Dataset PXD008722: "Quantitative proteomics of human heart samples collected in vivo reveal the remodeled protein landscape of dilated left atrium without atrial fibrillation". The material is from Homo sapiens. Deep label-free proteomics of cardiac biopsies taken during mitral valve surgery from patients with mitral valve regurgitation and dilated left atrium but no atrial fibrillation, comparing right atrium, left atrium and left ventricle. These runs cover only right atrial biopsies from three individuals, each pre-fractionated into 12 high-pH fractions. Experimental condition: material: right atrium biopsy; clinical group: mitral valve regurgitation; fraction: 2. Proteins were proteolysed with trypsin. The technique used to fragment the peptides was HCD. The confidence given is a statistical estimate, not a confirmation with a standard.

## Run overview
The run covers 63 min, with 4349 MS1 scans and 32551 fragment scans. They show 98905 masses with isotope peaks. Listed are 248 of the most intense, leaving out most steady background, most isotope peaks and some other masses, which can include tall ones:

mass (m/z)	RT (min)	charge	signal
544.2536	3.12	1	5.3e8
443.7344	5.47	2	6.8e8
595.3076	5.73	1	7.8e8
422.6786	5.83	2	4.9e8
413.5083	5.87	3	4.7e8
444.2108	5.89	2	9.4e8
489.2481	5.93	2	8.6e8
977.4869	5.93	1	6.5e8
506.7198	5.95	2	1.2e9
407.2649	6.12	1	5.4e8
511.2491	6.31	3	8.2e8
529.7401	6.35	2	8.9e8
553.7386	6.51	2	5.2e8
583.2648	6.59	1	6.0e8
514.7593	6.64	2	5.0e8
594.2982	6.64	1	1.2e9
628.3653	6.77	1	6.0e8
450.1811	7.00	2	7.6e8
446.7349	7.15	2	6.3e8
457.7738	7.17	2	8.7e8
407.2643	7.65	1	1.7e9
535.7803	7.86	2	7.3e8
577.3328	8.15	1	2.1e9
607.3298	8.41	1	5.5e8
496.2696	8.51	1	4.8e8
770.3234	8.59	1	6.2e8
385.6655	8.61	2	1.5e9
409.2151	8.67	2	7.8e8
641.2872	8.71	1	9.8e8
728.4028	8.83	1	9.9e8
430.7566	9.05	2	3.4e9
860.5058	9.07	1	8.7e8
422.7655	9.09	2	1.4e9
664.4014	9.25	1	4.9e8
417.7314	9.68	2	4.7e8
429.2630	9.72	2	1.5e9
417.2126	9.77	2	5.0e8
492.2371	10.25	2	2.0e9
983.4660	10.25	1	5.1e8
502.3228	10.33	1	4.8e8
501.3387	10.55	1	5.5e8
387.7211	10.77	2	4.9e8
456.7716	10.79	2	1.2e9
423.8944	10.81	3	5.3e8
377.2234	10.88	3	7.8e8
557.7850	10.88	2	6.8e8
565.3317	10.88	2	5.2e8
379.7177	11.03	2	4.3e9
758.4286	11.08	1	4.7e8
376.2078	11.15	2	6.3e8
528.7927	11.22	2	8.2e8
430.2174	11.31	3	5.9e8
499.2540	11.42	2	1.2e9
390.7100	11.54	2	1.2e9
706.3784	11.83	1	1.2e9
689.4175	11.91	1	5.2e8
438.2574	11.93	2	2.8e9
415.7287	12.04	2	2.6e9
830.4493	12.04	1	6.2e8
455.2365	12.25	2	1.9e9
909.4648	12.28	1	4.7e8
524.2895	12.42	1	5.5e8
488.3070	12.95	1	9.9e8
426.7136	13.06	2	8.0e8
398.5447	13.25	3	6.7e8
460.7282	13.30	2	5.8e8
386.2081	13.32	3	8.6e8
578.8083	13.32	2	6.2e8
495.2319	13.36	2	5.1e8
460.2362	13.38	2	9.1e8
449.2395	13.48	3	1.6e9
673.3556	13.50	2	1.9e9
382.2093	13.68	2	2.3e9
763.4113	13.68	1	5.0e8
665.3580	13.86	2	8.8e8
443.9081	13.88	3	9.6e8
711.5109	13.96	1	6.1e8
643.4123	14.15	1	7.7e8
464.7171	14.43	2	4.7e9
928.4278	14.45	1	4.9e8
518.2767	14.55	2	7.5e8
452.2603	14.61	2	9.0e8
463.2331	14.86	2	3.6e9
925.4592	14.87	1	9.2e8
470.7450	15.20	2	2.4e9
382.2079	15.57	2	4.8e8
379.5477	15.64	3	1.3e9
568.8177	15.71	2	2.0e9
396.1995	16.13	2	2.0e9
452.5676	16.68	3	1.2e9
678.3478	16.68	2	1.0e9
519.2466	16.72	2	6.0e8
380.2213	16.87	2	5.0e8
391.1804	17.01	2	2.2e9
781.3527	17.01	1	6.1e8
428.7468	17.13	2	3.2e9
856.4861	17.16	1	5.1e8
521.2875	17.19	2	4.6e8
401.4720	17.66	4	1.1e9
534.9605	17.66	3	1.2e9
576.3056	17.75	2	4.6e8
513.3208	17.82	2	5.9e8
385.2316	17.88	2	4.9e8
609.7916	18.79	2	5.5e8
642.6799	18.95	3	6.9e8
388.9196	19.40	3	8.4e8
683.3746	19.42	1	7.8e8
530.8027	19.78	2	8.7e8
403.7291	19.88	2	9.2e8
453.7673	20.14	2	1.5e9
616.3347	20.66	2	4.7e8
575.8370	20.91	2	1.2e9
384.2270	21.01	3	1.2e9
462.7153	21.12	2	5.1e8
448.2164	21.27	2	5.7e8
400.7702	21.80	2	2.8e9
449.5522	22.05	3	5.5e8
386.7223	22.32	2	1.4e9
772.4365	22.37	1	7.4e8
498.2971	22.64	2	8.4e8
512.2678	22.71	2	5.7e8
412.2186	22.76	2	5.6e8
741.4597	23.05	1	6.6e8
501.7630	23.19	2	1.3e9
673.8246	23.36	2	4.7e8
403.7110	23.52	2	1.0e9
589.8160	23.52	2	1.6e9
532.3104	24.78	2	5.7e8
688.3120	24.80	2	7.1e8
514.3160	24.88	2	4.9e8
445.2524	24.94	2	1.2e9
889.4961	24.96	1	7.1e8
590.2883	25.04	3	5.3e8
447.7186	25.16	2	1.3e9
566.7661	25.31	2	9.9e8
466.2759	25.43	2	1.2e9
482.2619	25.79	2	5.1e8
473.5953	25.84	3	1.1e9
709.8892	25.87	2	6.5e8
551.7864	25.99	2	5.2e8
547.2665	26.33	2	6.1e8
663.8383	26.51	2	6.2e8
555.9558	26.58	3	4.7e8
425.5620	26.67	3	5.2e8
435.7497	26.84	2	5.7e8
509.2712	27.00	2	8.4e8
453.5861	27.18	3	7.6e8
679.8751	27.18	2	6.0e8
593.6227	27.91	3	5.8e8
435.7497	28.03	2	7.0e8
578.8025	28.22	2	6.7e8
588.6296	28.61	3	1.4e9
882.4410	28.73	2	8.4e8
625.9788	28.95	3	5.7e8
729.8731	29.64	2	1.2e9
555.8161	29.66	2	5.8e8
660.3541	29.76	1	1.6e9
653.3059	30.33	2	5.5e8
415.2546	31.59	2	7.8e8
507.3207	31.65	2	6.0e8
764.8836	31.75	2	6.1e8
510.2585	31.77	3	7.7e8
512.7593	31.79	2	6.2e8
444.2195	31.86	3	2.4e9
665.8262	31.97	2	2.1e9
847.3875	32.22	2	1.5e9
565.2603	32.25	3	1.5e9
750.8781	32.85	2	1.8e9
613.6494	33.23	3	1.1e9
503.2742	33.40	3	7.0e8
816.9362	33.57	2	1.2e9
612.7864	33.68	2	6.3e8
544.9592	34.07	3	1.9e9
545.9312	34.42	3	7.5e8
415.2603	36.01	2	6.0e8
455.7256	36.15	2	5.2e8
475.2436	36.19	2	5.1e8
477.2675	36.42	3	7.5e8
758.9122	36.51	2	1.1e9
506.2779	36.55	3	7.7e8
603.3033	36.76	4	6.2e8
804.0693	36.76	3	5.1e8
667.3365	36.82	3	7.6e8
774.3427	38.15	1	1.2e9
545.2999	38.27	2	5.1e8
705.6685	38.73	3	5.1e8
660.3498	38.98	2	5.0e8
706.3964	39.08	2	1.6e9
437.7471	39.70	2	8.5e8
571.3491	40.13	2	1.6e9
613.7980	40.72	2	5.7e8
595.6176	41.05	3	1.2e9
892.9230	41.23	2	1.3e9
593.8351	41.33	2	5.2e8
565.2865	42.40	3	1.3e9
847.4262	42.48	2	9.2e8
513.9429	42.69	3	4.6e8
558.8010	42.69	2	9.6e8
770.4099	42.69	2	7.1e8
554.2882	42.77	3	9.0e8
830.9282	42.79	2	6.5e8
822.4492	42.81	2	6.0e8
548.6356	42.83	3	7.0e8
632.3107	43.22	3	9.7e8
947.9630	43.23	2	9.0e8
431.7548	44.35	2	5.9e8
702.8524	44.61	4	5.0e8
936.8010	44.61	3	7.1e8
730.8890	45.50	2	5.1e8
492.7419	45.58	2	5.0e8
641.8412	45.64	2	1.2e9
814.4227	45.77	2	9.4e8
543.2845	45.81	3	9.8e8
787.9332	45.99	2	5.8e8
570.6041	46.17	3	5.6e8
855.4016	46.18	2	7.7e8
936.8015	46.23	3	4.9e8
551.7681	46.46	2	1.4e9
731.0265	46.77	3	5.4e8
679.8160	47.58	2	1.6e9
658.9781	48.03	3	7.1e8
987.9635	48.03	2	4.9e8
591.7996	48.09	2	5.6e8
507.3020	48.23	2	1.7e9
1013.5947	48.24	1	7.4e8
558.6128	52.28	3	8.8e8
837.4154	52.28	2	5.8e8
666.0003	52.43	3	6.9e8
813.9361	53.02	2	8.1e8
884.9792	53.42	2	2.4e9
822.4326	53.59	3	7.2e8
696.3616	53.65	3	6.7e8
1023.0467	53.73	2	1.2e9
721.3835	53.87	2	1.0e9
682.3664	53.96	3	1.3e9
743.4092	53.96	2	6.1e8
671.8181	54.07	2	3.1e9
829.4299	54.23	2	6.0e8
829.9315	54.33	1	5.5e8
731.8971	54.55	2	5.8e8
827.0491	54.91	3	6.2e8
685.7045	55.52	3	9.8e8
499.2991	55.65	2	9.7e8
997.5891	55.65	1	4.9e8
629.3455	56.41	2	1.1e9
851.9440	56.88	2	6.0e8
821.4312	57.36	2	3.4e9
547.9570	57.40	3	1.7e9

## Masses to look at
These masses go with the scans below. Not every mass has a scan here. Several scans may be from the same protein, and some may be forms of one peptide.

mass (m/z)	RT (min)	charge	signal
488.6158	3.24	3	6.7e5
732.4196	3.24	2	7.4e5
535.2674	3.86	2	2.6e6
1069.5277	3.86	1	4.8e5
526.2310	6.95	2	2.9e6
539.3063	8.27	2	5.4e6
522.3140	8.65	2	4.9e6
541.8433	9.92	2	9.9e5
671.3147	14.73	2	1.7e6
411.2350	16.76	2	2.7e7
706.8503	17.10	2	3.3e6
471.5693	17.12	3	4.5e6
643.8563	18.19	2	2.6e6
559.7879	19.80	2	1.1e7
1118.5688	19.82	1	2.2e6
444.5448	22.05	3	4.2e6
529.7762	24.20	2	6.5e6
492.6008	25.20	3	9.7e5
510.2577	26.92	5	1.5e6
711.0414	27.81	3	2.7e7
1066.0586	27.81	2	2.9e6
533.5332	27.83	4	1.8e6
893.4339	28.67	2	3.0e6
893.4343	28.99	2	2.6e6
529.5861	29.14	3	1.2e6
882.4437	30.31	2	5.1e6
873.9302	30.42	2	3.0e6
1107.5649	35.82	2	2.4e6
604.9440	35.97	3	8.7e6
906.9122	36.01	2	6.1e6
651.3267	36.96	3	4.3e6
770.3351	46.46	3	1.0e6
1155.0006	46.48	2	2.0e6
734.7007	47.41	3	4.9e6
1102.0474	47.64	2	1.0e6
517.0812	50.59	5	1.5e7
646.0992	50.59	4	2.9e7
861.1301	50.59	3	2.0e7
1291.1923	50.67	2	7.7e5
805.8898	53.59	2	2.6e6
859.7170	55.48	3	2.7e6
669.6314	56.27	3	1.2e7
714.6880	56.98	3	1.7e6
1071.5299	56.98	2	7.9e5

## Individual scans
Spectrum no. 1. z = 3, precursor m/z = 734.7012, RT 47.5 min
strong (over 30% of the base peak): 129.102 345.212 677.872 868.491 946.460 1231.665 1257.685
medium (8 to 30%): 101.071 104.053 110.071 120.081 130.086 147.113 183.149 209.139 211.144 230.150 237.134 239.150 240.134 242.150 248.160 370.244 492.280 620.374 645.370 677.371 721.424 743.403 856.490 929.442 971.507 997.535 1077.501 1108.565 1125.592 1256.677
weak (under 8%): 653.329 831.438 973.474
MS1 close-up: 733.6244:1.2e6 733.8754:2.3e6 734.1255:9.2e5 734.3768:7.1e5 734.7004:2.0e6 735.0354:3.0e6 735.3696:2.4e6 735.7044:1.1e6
Assignments: 129.102: y1-H2O, 946.460: b8, 345.212: y3, 868.491: y7, 997.535: y8, 721.424: y6, 104.053: imm. M, 120.081: b2-H2O^2, 492.280: y4, 101.071: imm. Q, 1077.501: b9, 147.113: y1, 1108.565: y9-NH3, 242.150: internal QI, 240.134: b2-NH3, 130.086: y1-NH3, 929.442: b15^2, 370.244: b3, 620.374: y5, 645.370: b5, 1125.592: y9, 248.160: y2, 230.150: y2-H2O, 239.150: b2-H2O, 831.438: b7, 973.474: y16^2
Sequence: KQIQFADDMQEFTKFPTK [99%]
Protein: S-adenosylhomocysteine hydrolase-like protein 1 (AHCYL1, O43865)

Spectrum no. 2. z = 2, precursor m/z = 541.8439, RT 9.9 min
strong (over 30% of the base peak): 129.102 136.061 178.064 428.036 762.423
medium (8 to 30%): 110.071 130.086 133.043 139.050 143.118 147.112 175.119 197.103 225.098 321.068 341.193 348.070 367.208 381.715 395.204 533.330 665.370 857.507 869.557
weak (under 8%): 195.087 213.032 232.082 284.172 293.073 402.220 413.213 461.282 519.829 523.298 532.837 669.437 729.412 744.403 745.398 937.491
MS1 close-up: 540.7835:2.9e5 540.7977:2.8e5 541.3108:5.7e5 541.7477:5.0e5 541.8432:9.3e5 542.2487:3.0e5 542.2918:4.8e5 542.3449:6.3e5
Assignments: 533.330: precursor-NH3^2, 175.119: y1, 197.103: b2-NH3, 869.557: y8, 532.837: precursor-H2O^2, 669.437: y6
Sequence: GRTVIVKGPR [90%]
Protein: Large ribosomal subunit protein uL6 (RPL9, P32969)

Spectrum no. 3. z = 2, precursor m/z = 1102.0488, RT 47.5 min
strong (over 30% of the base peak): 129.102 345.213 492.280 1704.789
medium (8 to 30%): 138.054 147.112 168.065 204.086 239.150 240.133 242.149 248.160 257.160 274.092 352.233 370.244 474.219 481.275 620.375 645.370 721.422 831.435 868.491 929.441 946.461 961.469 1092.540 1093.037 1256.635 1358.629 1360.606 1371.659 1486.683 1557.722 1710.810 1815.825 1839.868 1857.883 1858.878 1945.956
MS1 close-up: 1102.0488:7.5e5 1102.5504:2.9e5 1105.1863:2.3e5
Assignments: 345.213: y3, 129.102: y1-H2O, 492.280: y4, 1704.789: y14, 1557.722: y13, 1093.037: precursor-NH3^2, 1858.878: b15 13C, 370.244: b3, 929.441: b15^2, 1486.683: y12, 831.435: b7, 240.133: b2-NH3, 946.461: b8, 242.149: internal QI, 868.491: y7, 147.112: y1, 1371.659: y11, 257.160: b2, 239.150: b2-H2O, 620.375: y5, 1857.883: b15, 721.422: y6, 1256.635: y10, 1710.810: b14, 1092.540: precursor-H2O^2, 645.370: b5, 248.160: y2, 352.233: b3-H2O, 481.275: b4-NH3, 1839.868: b15-H2O, 1815.825: y15-NH3
Sequence: KQIQFADDMQEFTKFPTK via the M+1 peak [99%]
Protein: S-adenosylhomocysteine hydrolase-like protein 1 (AHCYL1, O43865)

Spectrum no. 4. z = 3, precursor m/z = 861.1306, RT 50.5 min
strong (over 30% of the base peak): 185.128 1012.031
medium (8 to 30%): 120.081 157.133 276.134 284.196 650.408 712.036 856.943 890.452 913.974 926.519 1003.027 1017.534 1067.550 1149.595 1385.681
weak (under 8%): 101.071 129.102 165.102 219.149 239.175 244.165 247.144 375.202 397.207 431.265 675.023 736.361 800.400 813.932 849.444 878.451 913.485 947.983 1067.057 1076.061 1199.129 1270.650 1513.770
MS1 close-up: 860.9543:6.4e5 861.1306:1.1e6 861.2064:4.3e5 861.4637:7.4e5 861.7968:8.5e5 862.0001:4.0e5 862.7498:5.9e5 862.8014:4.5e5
Assignments: 1012.031: y17^2, 185.128: b2, 284.196: b3, 1067.550: y18-NH3^2, 1149.595: y19^2, 157.133: a2, 913.974: y15^2, 926.519: y7, 120.081: imm. F, 276.134: internal FQ, 1385.681: y11, 1003.027: y17-H2O^2, 650.408: y5, 1270.650: y10, 1199.129: y20^2, 1067.057: y18-H2O^2, 397.207: internal PVAE, 219.149: internal VF-CO, 247.144: internal VF, 129.102: y1-H2O, 1076.061: y18^2, 431.265: b4, 244.165: y2, 375.202: internal VFQ, 878.451: y14^2, 101.071: imm. Q, 813.932: y13^2, 1513.770: y12
Sequence: ALVFQPVAELKDQTDFEHRIPK [99%]
Protein: ATP-dependent 6-phosphofructokinase, muscle type (PFKM, P08237)

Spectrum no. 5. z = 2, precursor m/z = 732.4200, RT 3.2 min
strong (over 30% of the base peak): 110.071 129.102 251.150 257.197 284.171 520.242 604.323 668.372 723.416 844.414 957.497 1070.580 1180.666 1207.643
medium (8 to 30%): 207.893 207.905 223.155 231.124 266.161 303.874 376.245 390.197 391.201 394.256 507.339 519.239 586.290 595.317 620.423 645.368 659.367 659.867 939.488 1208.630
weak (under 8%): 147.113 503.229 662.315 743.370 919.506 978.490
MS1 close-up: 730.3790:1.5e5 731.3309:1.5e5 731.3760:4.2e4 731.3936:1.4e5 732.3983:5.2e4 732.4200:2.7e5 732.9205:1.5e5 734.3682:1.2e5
Assignments: 604.323: y10^2, 957.497: y8, 1070.580: y9, 251.150: internal HL, 844.414: y7, 1207.643: y10, 284.171: y2, 110.071: imm. H, 129.102: y1-H2O, 257.197: b2, 723.416: precursor-H2O^2, 1180.666: b10, 668.372: y11^2, 507.339: b4, 620.423: b5, 659.867: b11^2 13C, 659.367: b11^2, 394.256: b3, 266.161: y2-H2O, 376.245: b3-H2O, 223.155: internal HL-CO, 939.488: y8-H2O, 595.317: y10-H2O^2, 147.113: y1, 743.370: y6
Sequence: KKHLITTQTEHK [99%]
Protein: Cysteine desulfurase (NFS1, Q9Y697)

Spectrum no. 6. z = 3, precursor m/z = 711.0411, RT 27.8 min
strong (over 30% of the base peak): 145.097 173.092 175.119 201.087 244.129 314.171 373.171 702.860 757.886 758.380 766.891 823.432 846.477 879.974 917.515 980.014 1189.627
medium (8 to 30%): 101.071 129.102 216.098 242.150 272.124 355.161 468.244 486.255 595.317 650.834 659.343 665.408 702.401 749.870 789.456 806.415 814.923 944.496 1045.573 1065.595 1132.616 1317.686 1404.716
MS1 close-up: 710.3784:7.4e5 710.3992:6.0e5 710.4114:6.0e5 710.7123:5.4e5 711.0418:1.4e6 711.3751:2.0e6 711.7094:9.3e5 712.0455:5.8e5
Assignments: 173.092: b2, 145.097: a2, 823.432: y16^2, 702.860: y14^2, 846.477: y8, 758.380: y15-NH3^2, 766.891: y15^2, 917.515: y9, 1189.627: y12, 879.974: y17^2, 244.129: b3, 201.087: internal AE, 373.171: b4, 980.014: y19^2, 314.171: internal AEL, 175.119: y1, 757.886: y15-H2O^2, 101.071: imm. Q, 1404.716: y14, 486.255: b5, 944.496: y18^2, 1045.573: y10, 595.317: y12^2, 468.244: b5-H2O, 242.150: internal LQ, 789.456: y7, 355.161: b4-H2O, 650.834: y13-NH3^2, 659.343: y13^2, 216.098: internal QS, 814.923: y16-NH3^2, 1317.686: y13, 272.124: internal AAE
Sequence: TAAELLQSQGSQAGGSQTLKR [99%]
Protein: Septin-6 (SEPTIN6, Q14141)

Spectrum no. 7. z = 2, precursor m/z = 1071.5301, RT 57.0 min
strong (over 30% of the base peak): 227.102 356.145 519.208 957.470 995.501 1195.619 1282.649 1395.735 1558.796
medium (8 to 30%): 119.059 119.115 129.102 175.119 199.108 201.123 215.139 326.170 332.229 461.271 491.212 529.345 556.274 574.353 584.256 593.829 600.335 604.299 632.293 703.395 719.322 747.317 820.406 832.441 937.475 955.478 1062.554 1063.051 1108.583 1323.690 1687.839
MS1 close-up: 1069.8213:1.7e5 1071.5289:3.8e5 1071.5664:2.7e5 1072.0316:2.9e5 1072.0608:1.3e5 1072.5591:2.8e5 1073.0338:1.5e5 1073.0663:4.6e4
Assignments: 1282.649: y11, 356.145: internal PEE, 995.501: y8, 227.102: internal PE, 1395.735: y12, 957.470: y16^2, 1195.619: y10, 519.208: internal PEEY, 1558.796: y13, 201.123: a2, 1108.583: y9, 326.170: b3, 747.317: b6, 632.293: internal PEEYL, 461.271: y4, 332.229: y3, 199.108: internal PE-CO, 1687.839: y14, 129.102: y1-H2O, 703.395: y6, 832.441: y7, 719.322: a6, 584.256: b5, 574.353: y5
Sequence: DLPEEYLSSIYEEIEGKK [99%]
Protein: Brefeldin A-inhibited guanine nucleotide-exchange protein 2 (ARFGEF2, Q9Y6D5)

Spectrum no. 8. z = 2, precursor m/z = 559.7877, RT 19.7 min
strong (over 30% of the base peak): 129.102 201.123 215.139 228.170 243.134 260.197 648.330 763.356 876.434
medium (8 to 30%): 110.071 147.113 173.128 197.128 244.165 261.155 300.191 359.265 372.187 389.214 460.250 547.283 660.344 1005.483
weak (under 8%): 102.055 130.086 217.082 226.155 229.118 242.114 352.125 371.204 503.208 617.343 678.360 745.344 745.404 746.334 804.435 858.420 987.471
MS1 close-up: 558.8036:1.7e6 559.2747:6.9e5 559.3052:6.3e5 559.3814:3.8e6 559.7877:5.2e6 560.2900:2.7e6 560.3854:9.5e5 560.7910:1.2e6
Assignments: 876.434: y8, 215.139: a2, 243.134: b2, 129.102: y1-H2O, 763.356: y7, 648.330: y6, 201.123: internal ID-CO, 547.283: y5, 1005.483: y9, 147.113: y1, 261.155: y2, 460.250: y4, 372.187: y3-NH3, 389.214: y3, 102.055: imm. E, 130.086: y1-NH3, 987.471: y9-H2O, 229.118: internal ID, 745.344: y7-H2O, 371.204: y3-H2O, 858.420: b8, 217.082: internal DT, 746.334: y7-NH3
Sequence: LEIDTSAQNK [99%]
Protein: Bone morphogenetic protein 10 (BMP10, O95393)

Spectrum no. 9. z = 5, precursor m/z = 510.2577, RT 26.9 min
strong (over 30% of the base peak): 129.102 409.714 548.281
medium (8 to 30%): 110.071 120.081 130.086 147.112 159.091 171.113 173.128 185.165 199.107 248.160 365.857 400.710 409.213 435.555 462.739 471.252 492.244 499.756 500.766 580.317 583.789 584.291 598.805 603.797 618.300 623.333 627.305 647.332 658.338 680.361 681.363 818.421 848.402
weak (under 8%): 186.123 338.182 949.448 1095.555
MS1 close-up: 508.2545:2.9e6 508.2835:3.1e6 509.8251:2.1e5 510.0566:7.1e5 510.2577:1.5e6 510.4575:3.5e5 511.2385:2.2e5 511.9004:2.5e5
Assignments: 548.281: y9^2, 129.102: y1-H2O, 147.112: y1, 627.305: b12^2, 110.071: imm. H, 618.300: b12-H2O^2, 171.113: internal LG, 130.086: y1-NH3, 647.332: y11^2, 365.857: y9^3, 248.160: y2, 462.739: b8^2, 499.756: y8^2, 598.805: y10^2, 584.291: y16^3, 583.789: b11^2, 120.081: imm. F, 199.107: internal PT, 949.448: y17^2, 1095.555: y9
Sequence: KNVLGHM[+15.9949]QQGGSPTPFDRNFATK via the M+1 peak [98%]
Protein: ATP-dependent 6-phosphofructokinase, muscle type (PFKM, P08237)

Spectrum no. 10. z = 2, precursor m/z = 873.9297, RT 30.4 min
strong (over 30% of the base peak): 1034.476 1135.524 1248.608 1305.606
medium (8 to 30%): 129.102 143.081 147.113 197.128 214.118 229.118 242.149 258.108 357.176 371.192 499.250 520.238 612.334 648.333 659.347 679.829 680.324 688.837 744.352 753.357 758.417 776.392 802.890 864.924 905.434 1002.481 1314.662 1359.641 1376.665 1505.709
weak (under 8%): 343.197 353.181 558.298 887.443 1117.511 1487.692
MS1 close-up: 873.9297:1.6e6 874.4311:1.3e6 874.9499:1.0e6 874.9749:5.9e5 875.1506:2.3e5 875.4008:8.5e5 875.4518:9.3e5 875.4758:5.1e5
Assignments: 1135.524: y9, 1248.608: y10, 1034.476: y8, 242.149: b3, 1376.665: y11, 1505.709: y12, 905.434: y7, 1359.641: y11-NH3, 371.192: b4, 802.890: y13^2, 753.357: y12^2, 229.118: internal VE, 499.250: b5, 648.333: y5, 143.081: b2, 744.352: y12-H2O^2, 680.324: y11-NH3^2, 258.108: internal EQ, 776.392: y6, 357.176: internal VEQ, 864.924: precursor-H2O^2, 147.113: y1, 612.334: b6, 520.238: y4, 129.102: y1-H2O, 679.829: y11-H2O^2, 688.837: y11^2, 343.197: a4, 353.181: b4-H2O, 1487.692: y12-H2O, 1117.511: y9-H2O
Sequence: AAVEQLTEEQKN[-17.0265]EFK [70%] or none of these [30%]
Protein: Troponin C, slow skeletal and cardiac muscles (TNNC1, P63316), if the peptide is right

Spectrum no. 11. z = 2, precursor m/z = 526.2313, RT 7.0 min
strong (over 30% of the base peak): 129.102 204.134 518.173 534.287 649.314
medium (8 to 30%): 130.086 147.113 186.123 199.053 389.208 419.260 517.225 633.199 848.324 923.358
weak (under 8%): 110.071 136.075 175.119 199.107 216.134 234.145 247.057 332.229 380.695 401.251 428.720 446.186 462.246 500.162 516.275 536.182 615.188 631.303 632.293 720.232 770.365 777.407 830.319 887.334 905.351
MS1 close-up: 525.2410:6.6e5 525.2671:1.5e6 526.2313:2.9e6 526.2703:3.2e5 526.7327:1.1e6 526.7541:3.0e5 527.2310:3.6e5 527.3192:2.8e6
Assignments: 129.102: y1-H2O, 649.314: y6, 204.134: y2, 518.173: b4, 534.287: y5, 517.225: precursor-H2O^2, 419.260: y4, 633.199: b5, 147.113: y1, 848.324: b7, 130.086: y1-NH3, 186.123: y2-H2O, 389.208: y7^2, 631.303: y6-H2O, 247.057: a2, 777.407: y7, 500.162: b4-H2O, 905.351: b8, 516.275: y5-H2O, 332.229: y3, 720.232: b6, 380.695: y7-NH3^2, 446.186: internal KDDS, 216.134: internal SK, 887.334: b8-H2O, 830.319: b7-H2O, 401.251: y4-H2O, 615.188: b5-H2O, 632.293: y6-NH3
Sequence: C[+39.9949]MKDDSKGK [75%] or none of these [25%]
Protein: Troponin C, slow skeletal and cardiac muscles (TNNC1, P63316), if the peptide is right

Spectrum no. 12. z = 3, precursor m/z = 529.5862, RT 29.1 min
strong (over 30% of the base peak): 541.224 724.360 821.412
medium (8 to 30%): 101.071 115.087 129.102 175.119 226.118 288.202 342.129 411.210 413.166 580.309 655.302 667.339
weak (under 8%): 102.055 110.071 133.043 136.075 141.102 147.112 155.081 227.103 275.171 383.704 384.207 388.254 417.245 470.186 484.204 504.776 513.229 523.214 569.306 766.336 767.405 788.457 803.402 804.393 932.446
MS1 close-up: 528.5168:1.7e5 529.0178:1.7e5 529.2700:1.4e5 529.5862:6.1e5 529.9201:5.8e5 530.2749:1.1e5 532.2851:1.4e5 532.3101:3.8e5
Assignments: 821.412: y7, 541.224: b6, 724.360: y6, 411.210: y7^2, 288.202: y2, 667.339: y5, 342.129: internal PED, 226.118: internal PQ, 101.071: imm. Q, 175.119: y1, 580.309: y4, 413.166: b4, 227.103: internal PE, 803.402: y7-H2O, 484.204: b5, 513.229: a6, 155.081: internal GP, 932.446: y8-NH3, 523.214: b6-H2O, 470.186: internal PEDAG, 766.336: b8, 136.075: imm. Y, 417.245: y3, 804.393: y7-NH3, 102.055: imm. E, 141.102: a2
Sequence: APEDAGPQPGSYEIR [99%]
Protein: Heme-binding protein 2 (HEBP2, Q9Y5Z4)

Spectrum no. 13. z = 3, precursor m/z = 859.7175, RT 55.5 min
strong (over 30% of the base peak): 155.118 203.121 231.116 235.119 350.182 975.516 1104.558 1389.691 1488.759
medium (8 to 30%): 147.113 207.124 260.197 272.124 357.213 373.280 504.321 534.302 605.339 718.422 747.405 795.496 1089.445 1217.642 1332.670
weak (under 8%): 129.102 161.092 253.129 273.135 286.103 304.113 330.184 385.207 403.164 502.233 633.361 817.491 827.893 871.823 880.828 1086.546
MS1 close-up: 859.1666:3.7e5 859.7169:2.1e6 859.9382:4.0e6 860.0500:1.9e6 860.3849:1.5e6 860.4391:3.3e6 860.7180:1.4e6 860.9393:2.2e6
Assignments: 235.119: y2-H2O, 350.182: y3, 718.422: y7, 605.339: y6, 534.302: y5, 253.129: y2, 871.823: b16-H2O^2, 817.491: y8, 304.113: b3, 161.092: a2, 286.103: b3-H2O, 880.828: b16^2
Sequence: TSDM[+15.9949]GGYATC[+57.0215]HDFTEAVIAALPHP [90%]
Protein: Isoform A of Isocitrate dehydrogenase [NAD] subunit beta, mitochondrial (IDH3B, O43837-2)

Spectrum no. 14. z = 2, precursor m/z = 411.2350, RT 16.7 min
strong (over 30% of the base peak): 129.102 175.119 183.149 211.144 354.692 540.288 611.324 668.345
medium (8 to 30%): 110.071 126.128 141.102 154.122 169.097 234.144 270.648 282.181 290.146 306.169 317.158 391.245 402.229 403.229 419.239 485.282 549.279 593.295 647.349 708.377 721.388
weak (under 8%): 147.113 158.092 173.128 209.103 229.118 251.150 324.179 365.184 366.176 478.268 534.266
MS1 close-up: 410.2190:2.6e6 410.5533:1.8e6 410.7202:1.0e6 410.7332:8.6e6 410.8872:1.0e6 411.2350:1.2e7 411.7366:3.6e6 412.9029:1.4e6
Assignments: 354.692: y6^2, 175.119: y1, 611.324: y5, 540.288: y4, 183.149: a2, 211.144: b2, 419.239: internal PALH, 270.648: y4^2, 110.071: imm. H, 141.102: internal PA-CO, 282.181: b3, 647.349: b6, 708.377: y6, 306.169: y5^2, 402.229: precursor-H2O^2, 290.146: y2, 169.097: internal PA, 534.266: internal PALHD, 158.092: y1-NH3, 251.150: internal LH, 324.179: b6^2, 366.176: internal LHD
Sequence: IPALHDR [55%] or IPAHLDR [40%]
Two adjacent residues could be the other way round.
Protein: SHC-transforming protein 3 (SHC3, Q92529), if the peptide is right

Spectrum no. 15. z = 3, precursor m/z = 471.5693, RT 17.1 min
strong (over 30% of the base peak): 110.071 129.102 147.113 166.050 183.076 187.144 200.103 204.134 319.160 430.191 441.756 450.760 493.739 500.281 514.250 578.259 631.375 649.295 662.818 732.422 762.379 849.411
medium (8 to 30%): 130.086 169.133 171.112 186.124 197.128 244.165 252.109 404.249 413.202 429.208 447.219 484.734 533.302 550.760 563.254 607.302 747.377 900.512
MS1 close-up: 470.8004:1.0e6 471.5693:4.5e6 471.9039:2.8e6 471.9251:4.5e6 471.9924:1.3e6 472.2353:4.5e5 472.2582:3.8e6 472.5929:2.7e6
Assignments: 129.102: y1-H2O, 204.134: y2, 649.295: y6, 849.411: y8, 110.071: imm. H, 183.076: b2-NH3, 200.103: b2, 319.160: y3, 578.259: y5, 147.113: y1, 762.379: y7, 493.739: y9^2, 662.818: y12-NH3^2, 430.191: y4-NH3, 252.109: internal NH, 130.086: y1-NH3, 550.760: y10^2, 447.219: y4, 484.734: y9-H2O^2, 607.302: y11^2, 747.377: b7-NH3, 186.124: y2-H2O, 429.208: y4-H2O
Sequence: AQINHSIAMQN[+0.9840]GK [99%]
Protein: Myozenin-2 (MYOZ2, Q9NPC6)

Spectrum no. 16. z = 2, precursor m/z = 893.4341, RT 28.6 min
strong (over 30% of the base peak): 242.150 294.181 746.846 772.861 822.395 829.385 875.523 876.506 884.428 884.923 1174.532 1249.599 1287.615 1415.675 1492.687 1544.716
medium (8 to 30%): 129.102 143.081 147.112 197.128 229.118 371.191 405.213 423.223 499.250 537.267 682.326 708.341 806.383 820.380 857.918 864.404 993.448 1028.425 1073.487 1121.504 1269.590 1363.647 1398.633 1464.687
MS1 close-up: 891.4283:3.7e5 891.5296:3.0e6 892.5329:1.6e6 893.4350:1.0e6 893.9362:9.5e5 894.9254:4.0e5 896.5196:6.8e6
Assignments: 884.923: precursor-NH3^2, 884.428: precursor-H2O^2, 1174.532: y9, 294.181: y2, 1287.615: y10, 746.846: b13^2, 1492.687: b13, 242.150: b3, 1249.599: b11, 1544.716: y12, 772.861: y12^2, 822.395: y13^2, 1415.675: y11, 129.102: y1-H2O, 371.191: b4, 820.380: b14^2, 537.267: y4, 147.112: y1, 1073.487: y8, 1363.647: b12, 143.081: b2, 993.448: b9, 229.118: internal VE, 1121.504: b10, 1464.687: a13, 405.213: y3-H2O, 708.341: y11^2, 499.250: b5, 682.326: b12^2, 857.918: y14^2, 864.404: b8, 423.223: y3
Sequence: AAVEQLTEEQKNEFK and a sodium ion in place of a proton (+21.982 Da), position not fixed by the fragments [90%]
Protein: Troponin C, slow skeletal and cardiac muscles (TNNC1, P63316)

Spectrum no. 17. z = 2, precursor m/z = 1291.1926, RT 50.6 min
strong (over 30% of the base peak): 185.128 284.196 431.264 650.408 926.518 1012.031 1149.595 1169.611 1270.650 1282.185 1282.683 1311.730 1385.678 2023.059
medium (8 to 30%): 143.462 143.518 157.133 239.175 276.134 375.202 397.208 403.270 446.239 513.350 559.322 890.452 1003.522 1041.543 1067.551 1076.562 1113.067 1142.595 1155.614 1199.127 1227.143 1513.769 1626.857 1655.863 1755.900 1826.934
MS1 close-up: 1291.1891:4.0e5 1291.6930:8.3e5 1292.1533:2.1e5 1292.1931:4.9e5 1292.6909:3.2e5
The same neutral mass as scan 4, in a different charge state and at about the same time. Recurring here: scan 4's y5, y7, y10, y11, y12, y17^2, y19^2 and y20^2.
Assignments: 284.196: b3, 1012.031: y17^2, 2023.059: y17, 1282.683: precursor-NH3^2, 926.518: y7, 1270.650: y10, 185.128: b2, 650.408: y5, 1385.678: y11, 1169.611: b20^2, 1149.595: y19^2, 1311.730: b12, 1282.185: precursor-H2O^2, 431.264: b4, 1513.769: y12, 1826.934: y15, 1626.857: y13, 1067.551: y18-NH3^2, 559.322: b5, 276.134: internal FQ, 1655.863: b15, 1113.067: b19^2, 1755.900: y14, 375.202: internal VFQ, 1003.522: y17-NH3^2, 513.350: y4, 403.270: a4, 1142.595: y9, 157.133: a2, 1199.127: y20^2, 397.208: internal PVAE, 1041.543: y8
Sequence: ALVFQPVAELKDQTDFEHRIPK [99%]
Protein: ATP-dependent 6-phosphofructokinase, muscle type (PFKM, P08237)

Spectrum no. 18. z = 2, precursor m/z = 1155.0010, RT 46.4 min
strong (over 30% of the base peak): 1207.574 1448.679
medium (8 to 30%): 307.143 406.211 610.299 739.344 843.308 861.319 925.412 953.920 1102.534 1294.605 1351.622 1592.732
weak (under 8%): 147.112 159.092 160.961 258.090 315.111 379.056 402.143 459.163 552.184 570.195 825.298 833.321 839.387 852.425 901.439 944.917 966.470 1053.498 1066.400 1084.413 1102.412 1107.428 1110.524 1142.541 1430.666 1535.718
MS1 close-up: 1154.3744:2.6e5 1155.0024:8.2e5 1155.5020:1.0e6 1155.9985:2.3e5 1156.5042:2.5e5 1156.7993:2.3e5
Assignments: 1448.679: y14, 1207.574: y11, 307.143: y2, 610.299: y5, 739.344: y6, 1592.732: y16, 406.211: y3, 843.308: b8-H2O, 861.319: b8, 1294.605: y12, 953.920: y19^2, 925.412: y18^2, 1351.622: y13, 1084.413: b11-H2O, 1102.412: b11, 1535.718: y15, 315.111: internal GPC[+57.0215], 852.425: y7, 159.092: imm. W, 402.143: internal PC[+57.0215]GS, 966.470: y8, 147.112: y1, 1430.666: y14-H2O, 258.090: internal PC[+57.0215], 944.917: y19-H2O^2, 1053.498: y9, 833.321: a8, 1110.524: y10
Sequence: WSEGPC[+57.0215]GSPGSPGSNIEGFVC[+57.0215]K [99%]
Protein: Complement component C1q receptor (CD93, Q9NPY3)

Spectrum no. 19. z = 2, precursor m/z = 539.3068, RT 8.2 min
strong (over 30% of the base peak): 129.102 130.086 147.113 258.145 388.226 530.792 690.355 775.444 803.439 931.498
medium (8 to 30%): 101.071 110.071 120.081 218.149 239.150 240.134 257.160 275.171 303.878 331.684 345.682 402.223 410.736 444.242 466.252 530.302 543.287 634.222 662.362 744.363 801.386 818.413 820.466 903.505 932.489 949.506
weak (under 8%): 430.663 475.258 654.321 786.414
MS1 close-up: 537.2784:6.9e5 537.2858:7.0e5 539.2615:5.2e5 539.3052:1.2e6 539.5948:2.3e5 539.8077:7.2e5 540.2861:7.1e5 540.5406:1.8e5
Assignments: 803.439: b6, 129.102: y1-H2O, 931.498: b7, 775.444: a6, 147.113: y1, 690.355: b5, 258.145: y2-NH3, 530.792: precursor-NH3^2, 130.086: y1-NH3, 932.489: y7-NH3, 257.160: y2-H2O, 275.171: y2, 949.506: y7, 543.287: b4, 101.071: imm. Q, 903.505: a7, 402.223: b6^2, 662.362: a5, 466.252: b7^2, 120.081: imm. F, 345.682: b5^2, 530.302: precursor-H2O^2, 786.414: b6-NH3, 475.258: y7^2
Sequence: KREEFIQK [99%]
Protein: Signal recognition particle receptor subunit alpha (SRPRA, P08240)

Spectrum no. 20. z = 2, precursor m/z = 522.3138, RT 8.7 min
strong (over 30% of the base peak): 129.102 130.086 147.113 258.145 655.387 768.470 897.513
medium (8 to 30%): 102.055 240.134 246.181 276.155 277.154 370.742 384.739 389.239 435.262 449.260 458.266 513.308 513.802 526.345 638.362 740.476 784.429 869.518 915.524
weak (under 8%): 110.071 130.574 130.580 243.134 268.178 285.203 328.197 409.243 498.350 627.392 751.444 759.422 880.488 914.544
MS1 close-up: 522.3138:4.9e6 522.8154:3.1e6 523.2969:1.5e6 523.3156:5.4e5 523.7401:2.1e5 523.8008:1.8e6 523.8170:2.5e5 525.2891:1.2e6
Assignments: 897.513: b7, 147.113: y1, 655.387: b5, 129.102: y1-H2O, 768.470: b6, 130.086: y1-NH3, 258.145: y2-H2O, 513.802: precursor-NH3^2, 915.524: y7, 513.308: precursor-H2O^2, 869.518: a7, 449.260: b7^2, 276.155: y2, 740.476: a6, 389.239: y3, 458.266: y7^2, 384.739: b6^2, 638.362: b5-NH3, 526.345: b4, 102.055: imm. E, 627.392: a5, 880.488: b7-NH3, 243.134: internal LE, 328.197: b5^2, 751.444: b6-NH3, 285.203: b2, 498.350: a4, 759.422: y6, 268.178: b2-NH3
Sequence: KRQLELEK [95%]
Protein: Intersectin-1 (ITSN1, Q15811)

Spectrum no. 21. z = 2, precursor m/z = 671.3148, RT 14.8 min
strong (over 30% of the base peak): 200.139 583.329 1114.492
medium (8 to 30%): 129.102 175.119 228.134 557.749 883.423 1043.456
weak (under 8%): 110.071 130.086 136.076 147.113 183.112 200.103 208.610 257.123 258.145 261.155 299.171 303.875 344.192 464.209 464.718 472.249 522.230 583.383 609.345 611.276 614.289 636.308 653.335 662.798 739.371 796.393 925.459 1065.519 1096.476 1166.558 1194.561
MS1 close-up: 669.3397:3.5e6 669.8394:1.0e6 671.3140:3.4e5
Assignments: 1114.492: y10, 200.139: a2, 1043.456: y9, 228.134: b2, 557.749: y10^2, 883.423: y8, 175.119: y1, 796.393: y7, 299.171: b3, 611.276: y5, 522.230: y9^2, 662.798: precursor-NH3^2, 614.289: y11^2, 739.371: y6, 464.209: y4, 1096.476: y10-H2O
Sequence: NIAC[+57.0215]SGKFSSDR [99%]
Protein: Glycogen phosphorylase, brain form (PYGB, P11216)

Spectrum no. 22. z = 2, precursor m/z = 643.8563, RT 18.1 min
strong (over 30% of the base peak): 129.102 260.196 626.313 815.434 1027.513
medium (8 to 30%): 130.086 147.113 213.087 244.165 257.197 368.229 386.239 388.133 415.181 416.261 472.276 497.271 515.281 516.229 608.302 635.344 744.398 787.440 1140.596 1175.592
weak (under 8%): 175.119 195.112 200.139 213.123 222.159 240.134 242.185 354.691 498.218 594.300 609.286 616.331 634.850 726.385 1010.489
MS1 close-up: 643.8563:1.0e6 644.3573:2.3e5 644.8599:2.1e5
Assignments: 1027.513: b10, 260.196: y2, 815.434: b8, 129.102: y1-H2O, 147.113: y1, 472.276: y4, 787.440: a8, 213.087: internal PD, 1140.596: b11, 130.086: y1-NH3, 744.398: b7, 635.344: precursor-NH3^2, 634.850: precursor-H2O^2, 1010.489: b10-NH3, 242.185: y2-H2O, 726.385: b7-H2O
Sequence: RLATNTSAPDLK [90%]
Protein: Microtubule-associated protein 4 (MAP4, P27816)

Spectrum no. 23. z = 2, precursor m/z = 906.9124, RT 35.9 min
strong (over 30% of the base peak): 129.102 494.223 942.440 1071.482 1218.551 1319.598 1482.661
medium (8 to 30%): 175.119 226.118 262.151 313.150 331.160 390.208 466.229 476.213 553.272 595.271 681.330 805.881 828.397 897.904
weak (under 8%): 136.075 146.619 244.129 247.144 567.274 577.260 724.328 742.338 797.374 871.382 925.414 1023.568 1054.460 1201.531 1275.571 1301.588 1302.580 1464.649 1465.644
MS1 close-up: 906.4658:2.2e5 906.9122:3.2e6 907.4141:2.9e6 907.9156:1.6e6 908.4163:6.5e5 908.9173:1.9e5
Assignments: 1319.598: y10, 1218.551: y9, 1482.661: y11, 1071.482: y8, 942.440: y7, 494.223: b4, 476.213: b4-H2O, 828.397: y6, 553.272: y4, 681.330: y5, 805.881: y12^2, 331.160: b3, 313.150: b3-H2O, 595.271: b5, 897.904: precursor-H2O^2, 390.208: y3, 466.229: a4, 175.119: y1, 262.151: y2, 1302.580: y10-NH3, 244.129: internal DK, 577.260: b5-H2O, 1301.588: y10-H2O, 742.338: b6, 1465.644: y11-NH3, 1464.649: y11-H2O, 136.075: imm. Y, 871.382: b7, 724.328: b6-H2O, 797.374: y12-NH3^2, 1054.460: y8-NH3, 925.414: y7-NH3, 1201.531: y9-NH3, 567.274: a5
Sequence: SDKYTFENFQYQSR [99%]
Protein: Myozenin-2 (MYOZ2, Q9NPC6)

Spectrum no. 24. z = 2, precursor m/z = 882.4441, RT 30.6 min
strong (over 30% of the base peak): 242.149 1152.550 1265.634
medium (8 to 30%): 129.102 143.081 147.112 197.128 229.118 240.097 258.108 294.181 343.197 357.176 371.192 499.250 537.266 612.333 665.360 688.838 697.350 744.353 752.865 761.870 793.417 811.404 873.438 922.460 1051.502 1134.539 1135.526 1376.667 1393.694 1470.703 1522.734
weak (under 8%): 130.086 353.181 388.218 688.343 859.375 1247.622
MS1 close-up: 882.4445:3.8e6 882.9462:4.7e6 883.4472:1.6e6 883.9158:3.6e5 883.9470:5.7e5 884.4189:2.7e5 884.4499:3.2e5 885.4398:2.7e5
Relative to scan 16, this peptide measures about 21.98 Da lighter. Recurring here: that scan's b2, b3, b4, b5, y1, y2 and y4. Moved by the same mass: scan 16's b13 to 1470.703, y8 to 1051.502, y9 to 1152.550, y10 to 1265.634, y11 to 1393.694.
Assignments: 1152.550: y9, 1265.634: y10, 242.149: b3, 1051.502: y8, 294.181: y2, 922.460: y7, 371.192: b4, 1522.734: y12, 537.266: y4, 1393.694: y11, 761.870: y12^2, 811.404: y13^2, 499.250: b5, 665.360: y5, 1376.667: y11-NH3, 357.176: internal VEQ, 229.118: internal VE, 258.108: internal EQ, 688.838: y11-NH3^2, 793.417: y6, 143.081: b2, 752.865: y12-H2O^2, 147.112: y1, 612.333: b6, 129.102: y1-H2O, 1470.703: b13, 697.350: y11^2, 873.438: precursor-H2O^2, 343.197: a4, 240.097: internal EQ-H2O, 1134.539: y9-H2O, 1135.526: y9-NH3, 688.343: y11-H2O^2, 130.086: y1-NH3, 1247.622: y10-H2O, 353.181: b4-H2O
Sequence: AAVEQLTEEQKNEFK [99%]
Protein: Troponin C, slow skeletal and cardiac muscles (TNNC1, P63316)

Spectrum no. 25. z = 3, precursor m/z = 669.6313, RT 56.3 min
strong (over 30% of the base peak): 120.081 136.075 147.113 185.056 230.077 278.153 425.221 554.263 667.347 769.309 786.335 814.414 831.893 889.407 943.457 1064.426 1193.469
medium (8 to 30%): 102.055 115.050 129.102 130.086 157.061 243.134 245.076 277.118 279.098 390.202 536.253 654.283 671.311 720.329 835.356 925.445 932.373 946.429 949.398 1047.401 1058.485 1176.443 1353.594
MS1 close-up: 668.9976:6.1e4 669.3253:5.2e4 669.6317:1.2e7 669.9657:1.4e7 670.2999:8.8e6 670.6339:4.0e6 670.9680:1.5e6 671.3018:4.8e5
Assignments: 120.081: imm. F, 667.347: y5, 814.414: y6, 136.075: imm. Y, 554.263: y4, 425.221: y3, 889.407: y14^2, 786.335: b7, 1064.426: b9, 230.077: b2, 278.153: y2, 1193.469: b10, 943.457: y7, 769.309: b7-NH3, 147.113: y1, 831.893: y13^2, 1058.485: y8, 390.202: internal EFL, 1176.443: b10-NH3, 102.055: imm. E, 949.398: b8, 1047.401: b9-NH3, 129.102: y1-H2O, 536.253: y4-H2O, 279.098: internal DY, 243.134: internal LE, 245.076: internal DE, 130.086: y1-NH3, 932.373: b8-NH3, 671.311: b6, 946.429: y15^2, 925.445: y7-H2O, 654.283: b6-NH3, 277.118: internal EF
Sequence: N[+0.9840]NDGRIDYDEFLEFMK [60%] or NN[+0.9840]DGRIDYDEFLEFMK [35%]
The site of the modification is ambiguous.
Protein: Troponin C, slow skeletal and cardiac muscles (TNNC1, P63316)

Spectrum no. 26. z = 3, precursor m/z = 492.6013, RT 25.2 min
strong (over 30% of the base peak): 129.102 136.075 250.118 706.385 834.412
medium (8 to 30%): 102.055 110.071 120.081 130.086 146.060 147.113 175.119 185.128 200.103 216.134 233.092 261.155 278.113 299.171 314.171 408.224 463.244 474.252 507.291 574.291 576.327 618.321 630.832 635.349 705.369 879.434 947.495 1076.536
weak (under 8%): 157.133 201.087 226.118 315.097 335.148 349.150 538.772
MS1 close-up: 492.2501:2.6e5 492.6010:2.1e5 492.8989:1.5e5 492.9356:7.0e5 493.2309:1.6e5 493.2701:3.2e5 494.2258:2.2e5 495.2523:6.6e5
Assignments: 834.412: y6, 574.291: y9^2, 630.832: y10^2, 705.369: y5, 947.495: y7, 463.244: y3, 216.134: b2, 314.171: internal LAE, 474.252: y7^2, 576.327: y4, 1076.536: y8, 175.119: y1, 102.055: imm. E, 538.772: y8^2, 335.148: y2
Sequence: SKLAEIEEIKC[+57.0215]R [99%]
Protein: Early endosome antigen 1 (EEA1, Q15075)
Probably mixed in: NYAQVFNK/2 at m/z 492.25, with 147.113: y1, 261.155: y2, 278.113: b2, 349.150: b3, 408.224: y3, 507.291: y4, 635.349: y5, 706.385: y6

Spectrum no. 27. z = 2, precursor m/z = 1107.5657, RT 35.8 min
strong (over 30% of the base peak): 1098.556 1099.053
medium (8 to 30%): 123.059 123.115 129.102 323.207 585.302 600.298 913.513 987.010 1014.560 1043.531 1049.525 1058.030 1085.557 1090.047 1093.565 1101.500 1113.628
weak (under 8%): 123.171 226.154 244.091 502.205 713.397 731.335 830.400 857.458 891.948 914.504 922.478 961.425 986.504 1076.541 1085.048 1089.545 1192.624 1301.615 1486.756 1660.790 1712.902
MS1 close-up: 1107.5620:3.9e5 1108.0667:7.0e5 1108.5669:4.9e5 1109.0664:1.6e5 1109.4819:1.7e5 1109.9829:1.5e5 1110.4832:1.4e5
Assignments: none made
Sequence: not identified

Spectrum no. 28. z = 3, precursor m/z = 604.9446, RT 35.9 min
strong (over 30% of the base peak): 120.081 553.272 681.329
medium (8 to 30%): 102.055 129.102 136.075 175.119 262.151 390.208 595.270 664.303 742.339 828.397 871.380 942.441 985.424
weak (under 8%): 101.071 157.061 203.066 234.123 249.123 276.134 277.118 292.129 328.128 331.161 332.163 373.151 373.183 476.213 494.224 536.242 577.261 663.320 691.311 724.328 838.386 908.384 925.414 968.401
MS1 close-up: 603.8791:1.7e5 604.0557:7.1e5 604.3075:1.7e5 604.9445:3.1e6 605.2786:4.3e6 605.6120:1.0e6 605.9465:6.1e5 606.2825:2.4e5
Same neutral mass as scan 23, at another charge and at about the same time. Recurring here: that scan's b7, y1, y2, y3, y4, y5, y6 and y7.
Assignments: 120.081: imm. F, 553.272: y4, 681.329: y5, 390.208: y3, 828.397: y6, 664.303: y5-NH3, 136.075: imm. Y, 262.151: y2, 595.270: b5, 942.441: y7, 742.339: b6, 985.424: b8, 871.380: b7, 175.119: y1, 102.055: imm. E, 494.224: b4, 476.213: b4-H2O, 332.163: y5-H2O^2, 101.071: imm. Q, 373.183: y3-NH3, 276.134: internal FQ, 249.123: internal TF, 724.328: b6-H2O, 968.401: b8-NH3, 663.320: y5-H2O, 277.118: internal FE, 292.129: internal QY, 331.161: b3, 577.261: b5-H2O, 203.066: b2, 536.242: y8^2, 925.414: y7-NH3
Sequence: SDKYTFENFQYQSR [99%]
Protein: Myozenin-2 (MYOZ2, Q9NPC6)

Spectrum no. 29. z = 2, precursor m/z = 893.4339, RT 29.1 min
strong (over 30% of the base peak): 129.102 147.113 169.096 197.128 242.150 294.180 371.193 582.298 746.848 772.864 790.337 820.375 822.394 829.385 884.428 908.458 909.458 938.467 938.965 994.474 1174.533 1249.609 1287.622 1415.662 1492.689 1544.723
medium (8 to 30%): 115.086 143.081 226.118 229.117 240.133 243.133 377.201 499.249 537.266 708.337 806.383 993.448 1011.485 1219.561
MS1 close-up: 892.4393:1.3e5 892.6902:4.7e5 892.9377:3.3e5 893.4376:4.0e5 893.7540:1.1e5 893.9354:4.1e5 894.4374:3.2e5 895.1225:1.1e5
Same precursor as scan 16. Shared peaks include that scan's y4, y9, y10, y11, y11^2, y12, y12^2 and y13^2.
Assignments: 884.428: precursor-H2O^2, 1174.533: y9, 294.180: y2, 129.102: y1-H2O, 1492.689: b13, 242.150: b3, 822.394: y13^2, 1544.723: y12, 772.864: y12^2, 746.848: b13^2, 1287.622: y10, 1249.609: b11, 147.113: y1, 371.193: b4, 820.375: b14^2, 1415.662: y11, 708.337: y11^2, 143.081: b2, 993.448: b9, 537.266: y4, 229.117: internal VE, 115.086: a2, 499.249: b5
Sequence: AAVEQLTEEQKNEFK, carrying a sodium ion in place of a proton (+21.982 Da) at an undetermined site [90%]
Protein: Troponin C, slow skeletal and cardiac muscles (TNNC1, P63316)

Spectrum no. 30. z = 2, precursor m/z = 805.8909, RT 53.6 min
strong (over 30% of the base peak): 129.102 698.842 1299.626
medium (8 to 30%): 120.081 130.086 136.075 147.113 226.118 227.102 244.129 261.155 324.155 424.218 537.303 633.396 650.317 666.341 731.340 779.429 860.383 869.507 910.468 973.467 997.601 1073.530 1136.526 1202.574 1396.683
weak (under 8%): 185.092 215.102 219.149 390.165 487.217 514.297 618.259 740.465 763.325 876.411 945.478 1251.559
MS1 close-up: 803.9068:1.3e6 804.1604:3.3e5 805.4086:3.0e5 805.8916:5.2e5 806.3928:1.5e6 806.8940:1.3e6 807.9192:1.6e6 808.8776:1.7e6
Assignments: 698.842: y11^2, 129.102: y1-H2O, 1299.626: y10, 650.317: y10^2, 261.155: y2, 147.113: y1, 1073.530: y8, 136.075: imm. Y, 424.218: y3, 1202.574: y9, 537.303: y4, 227.102: internal PE, 910.468: y7, 324.155: internal PPE, 130.086: y1-NH3, 779.429: y6, 1396.683: y11, 731.340: internal PPEYML, 244.129: y2-NH3, 666.341: y5, 618.259: internal PPEYM, 390.165: internal PEY, 487.217: internal PPEY, 215.102: b2
Sequence: VDPPEYMLELYNK [99%]
Protein: Bone morphogenetic protein 10 (BMP10, O95393)

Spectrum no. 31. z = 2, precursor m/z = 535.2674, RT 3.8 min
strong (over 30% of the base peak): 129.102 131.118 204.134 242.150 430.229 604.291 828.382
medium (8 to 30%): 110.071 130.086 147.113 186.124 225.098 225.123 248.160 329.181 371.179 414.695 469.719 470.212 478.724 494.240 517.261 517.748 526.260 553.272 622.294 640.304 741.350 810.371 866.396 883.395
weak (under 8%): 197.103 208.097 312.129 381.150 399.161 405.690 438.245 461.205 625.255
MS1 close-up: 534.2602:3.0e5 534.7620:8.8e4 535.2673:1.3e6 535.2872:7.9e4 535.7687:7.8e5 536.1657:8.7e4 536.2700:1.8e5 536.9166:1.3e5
Assignments: 828.382: y8, 204.134: y2, 129.102: y1-H2O, 604.291: y6, 430.229: y4, 242.150: b2, 414.695: y8^2, 741.350: y7, 470.212: y9-NH3^2, 517.261: y5, 147.113: y1, 469.719: y9-H2O^2, 225.123: b2-NH3, 866.396: b8, 225.098: internal SH, 186.124: y2-H2O, 130.086: y1-NH3, 371.179: y7^2, 640.304: b6, 110.071: imm. H, 622.294: b6-H2O, 526.260: precursor-H2O^2, 478.724: y9^2, 810.371: y8-H2O, 329.181: b3, 553.272: b5, 405.690: y8-H2O^2, 399.161: internal SHSS, 312.129: internal SHS, 197.103: internal SH-CO
Sequence: LQSHSSPEGK [99%]
Protein: Probable thioesterase PNKD (PNKD, Q8N490)

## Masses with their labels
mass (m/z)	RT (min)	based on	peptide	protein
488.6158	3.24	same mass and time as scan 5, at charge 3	KKHLITTQTEHK	NFS1
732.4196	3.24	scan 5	KKHLITTQTEHK	NFS1
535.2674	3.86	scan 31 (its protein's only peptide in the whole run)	LQSHSSPEGK	PNKD (rests on one peptide)
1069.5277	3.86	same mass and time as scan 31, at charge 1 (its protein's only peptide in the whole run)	LQSHSSPEGK	PNKD (rests on one peptide)
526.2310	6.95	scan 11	C[+39.9949]MKDDSKGK (uncertain)	TNNC1, if the peptide is right
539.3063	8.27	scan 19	KREEFIQK	SRPRA
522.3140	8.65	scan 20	KRQLELEK	ITSN1
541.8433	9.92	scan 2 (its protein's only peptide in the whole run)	GRTVIVKGPR	RPL9 (rests on one peptide)
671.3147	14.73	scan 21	NIAC[+57.0215]SGKFSSDR	PYGB
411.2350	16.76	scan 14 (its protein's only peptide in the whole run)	IPALHDR (uncertain)	SHC3, if the peptide is right (rests on one peptide)
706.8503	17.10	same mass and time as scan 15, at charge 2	AQINHSIAMQN[+0.9840]GK	MYOZ2
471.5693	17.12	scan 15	AQINHSIAMQN[+0.9840]GK	MYOZ2
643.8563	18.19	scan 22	RLATNTSAPDLK	MAP4
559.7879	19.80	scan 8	LEIDTSAQNK	BMP10
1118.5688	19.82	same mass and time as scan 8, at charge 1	LEIDTSAQNK	BMP10
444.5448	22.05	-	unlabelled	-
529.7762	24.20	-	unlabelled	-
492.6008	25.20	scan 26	SKLAEIEEIKC[+57.0215]R	EEA1
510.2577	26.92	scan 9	KNVLGHM[+15.9949]QQGGSPTPFDRNFATK via the M+1 peak	PFKM
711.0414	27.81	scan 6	TAAELLQSQGSQAGGSQTLKR	SEPTIN6
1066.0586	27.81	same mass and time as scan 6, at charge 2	TAAELLQSQGSQAGGSQTLKR	SEPTIN6
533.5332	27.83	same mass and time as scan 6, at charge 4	TAAELLQSQGSQAGGSQTLKR	SEPTIN6
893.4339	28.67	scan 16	AAVEQLTEEQKNEFK + a sodium ion in place of a proton (+21.982 Da) (site open)	TNNC1
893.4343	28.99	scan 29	AAVEQLTEEQKNEFK and a sodium ion in place of a proton (+21.982 Da), position not fixed by the fragments	TNNC1
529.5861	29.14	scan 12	APEDAGPQPGSYEIR	HEBP2
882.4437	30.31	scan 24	AAVEQLTEEQKNEFK	TNNC1
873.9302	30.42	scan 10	AAVEQLTEEQKN[-17.0265]EFK (uncertain)	TNNC1, if the peptide is right
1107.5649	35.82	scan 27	unlabelled	-
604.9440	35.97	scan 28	SDKYTFENFQYQSR	MYOZ2
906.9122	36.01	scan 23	SDKYTFENFQYQSR	MYOZ2
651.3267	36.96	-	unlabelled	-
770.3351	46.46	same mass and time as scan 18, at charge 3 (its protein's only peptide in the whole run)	WSEGPC[+57.0215]GSPGSPGSNIEGFVC[+57.0215]K	CD93 (rests on one peptide)
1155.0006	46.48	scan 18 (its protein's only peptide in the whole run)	WSEGPC[+57.0215]GSPGSPGSNIEGFVC[+57.0215]K	CD93 (rests on one peptide)
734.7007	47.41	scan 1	KQIQFADDMQEFTKFPTK	AHCYL1
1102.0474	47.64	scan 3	KQIQFADDMQEFTKFPTK via the M+1 peak	AHCYL1
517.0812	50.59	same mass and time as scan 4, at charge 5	ALVFQPVAELKDQTDFEHRIPK	PFKM
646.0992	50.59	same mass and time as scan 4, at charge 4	ALVFQPVAELKDQTDFEHRIPK	PFKM
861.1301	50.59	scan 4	ALVFQPVAELKDQTDFEHRIPK	PFKM
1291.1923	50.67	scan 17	ALVFQPVAELKDQTDFEHRIPK	PFKM
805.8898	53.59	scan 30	VDPPEYMLELYNK	BMP10
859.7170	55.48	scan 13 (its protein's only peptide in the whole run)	TSDM[+15.9949]GGYATC[+57.0215]HDFTEAVIAALPHP	IDH3B (rests on one peptide)
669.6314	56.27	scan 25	N[+0.9840]NDGRIDYDEFLEFMK (site uncertain)	TNNC1
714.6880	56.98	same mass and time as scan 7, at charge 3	DLPEEYLSSIYEEIEGKK	ARFGEF2
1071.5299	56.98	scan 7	DLPEEYLSSIYEEIEGKK	ARFGEF2

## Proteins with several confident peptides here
- Scans 4, 9 and 17: 2 peptides of ATP-dependent 6-phosphofructokinase, muscle type (PFKM, P08237). These scans cover residues 656-678 and 717-738 of its 780 residues.
- Scans 8 and 30: 2 peptides of Bone morphogenetic protein 10 (BMP10, O95393). These scans cover residues 79-91 and 239-248 of its 424 residues.
- Scans 15, 23 and 28: 2 peptides of Myozenin-2 (MYOZ2, Q9NPC6). These scans cover residues 65-91 of its 264 residues.
- Scans 16, 24, 25 and 29: 2 peptides of Troponin C, slow skeletal and cardiac muscles (TNNC1, P63316). These scans cover residues 7-21 and 143-158 of its 161 residues. Scans 10 and 11 may belong here too.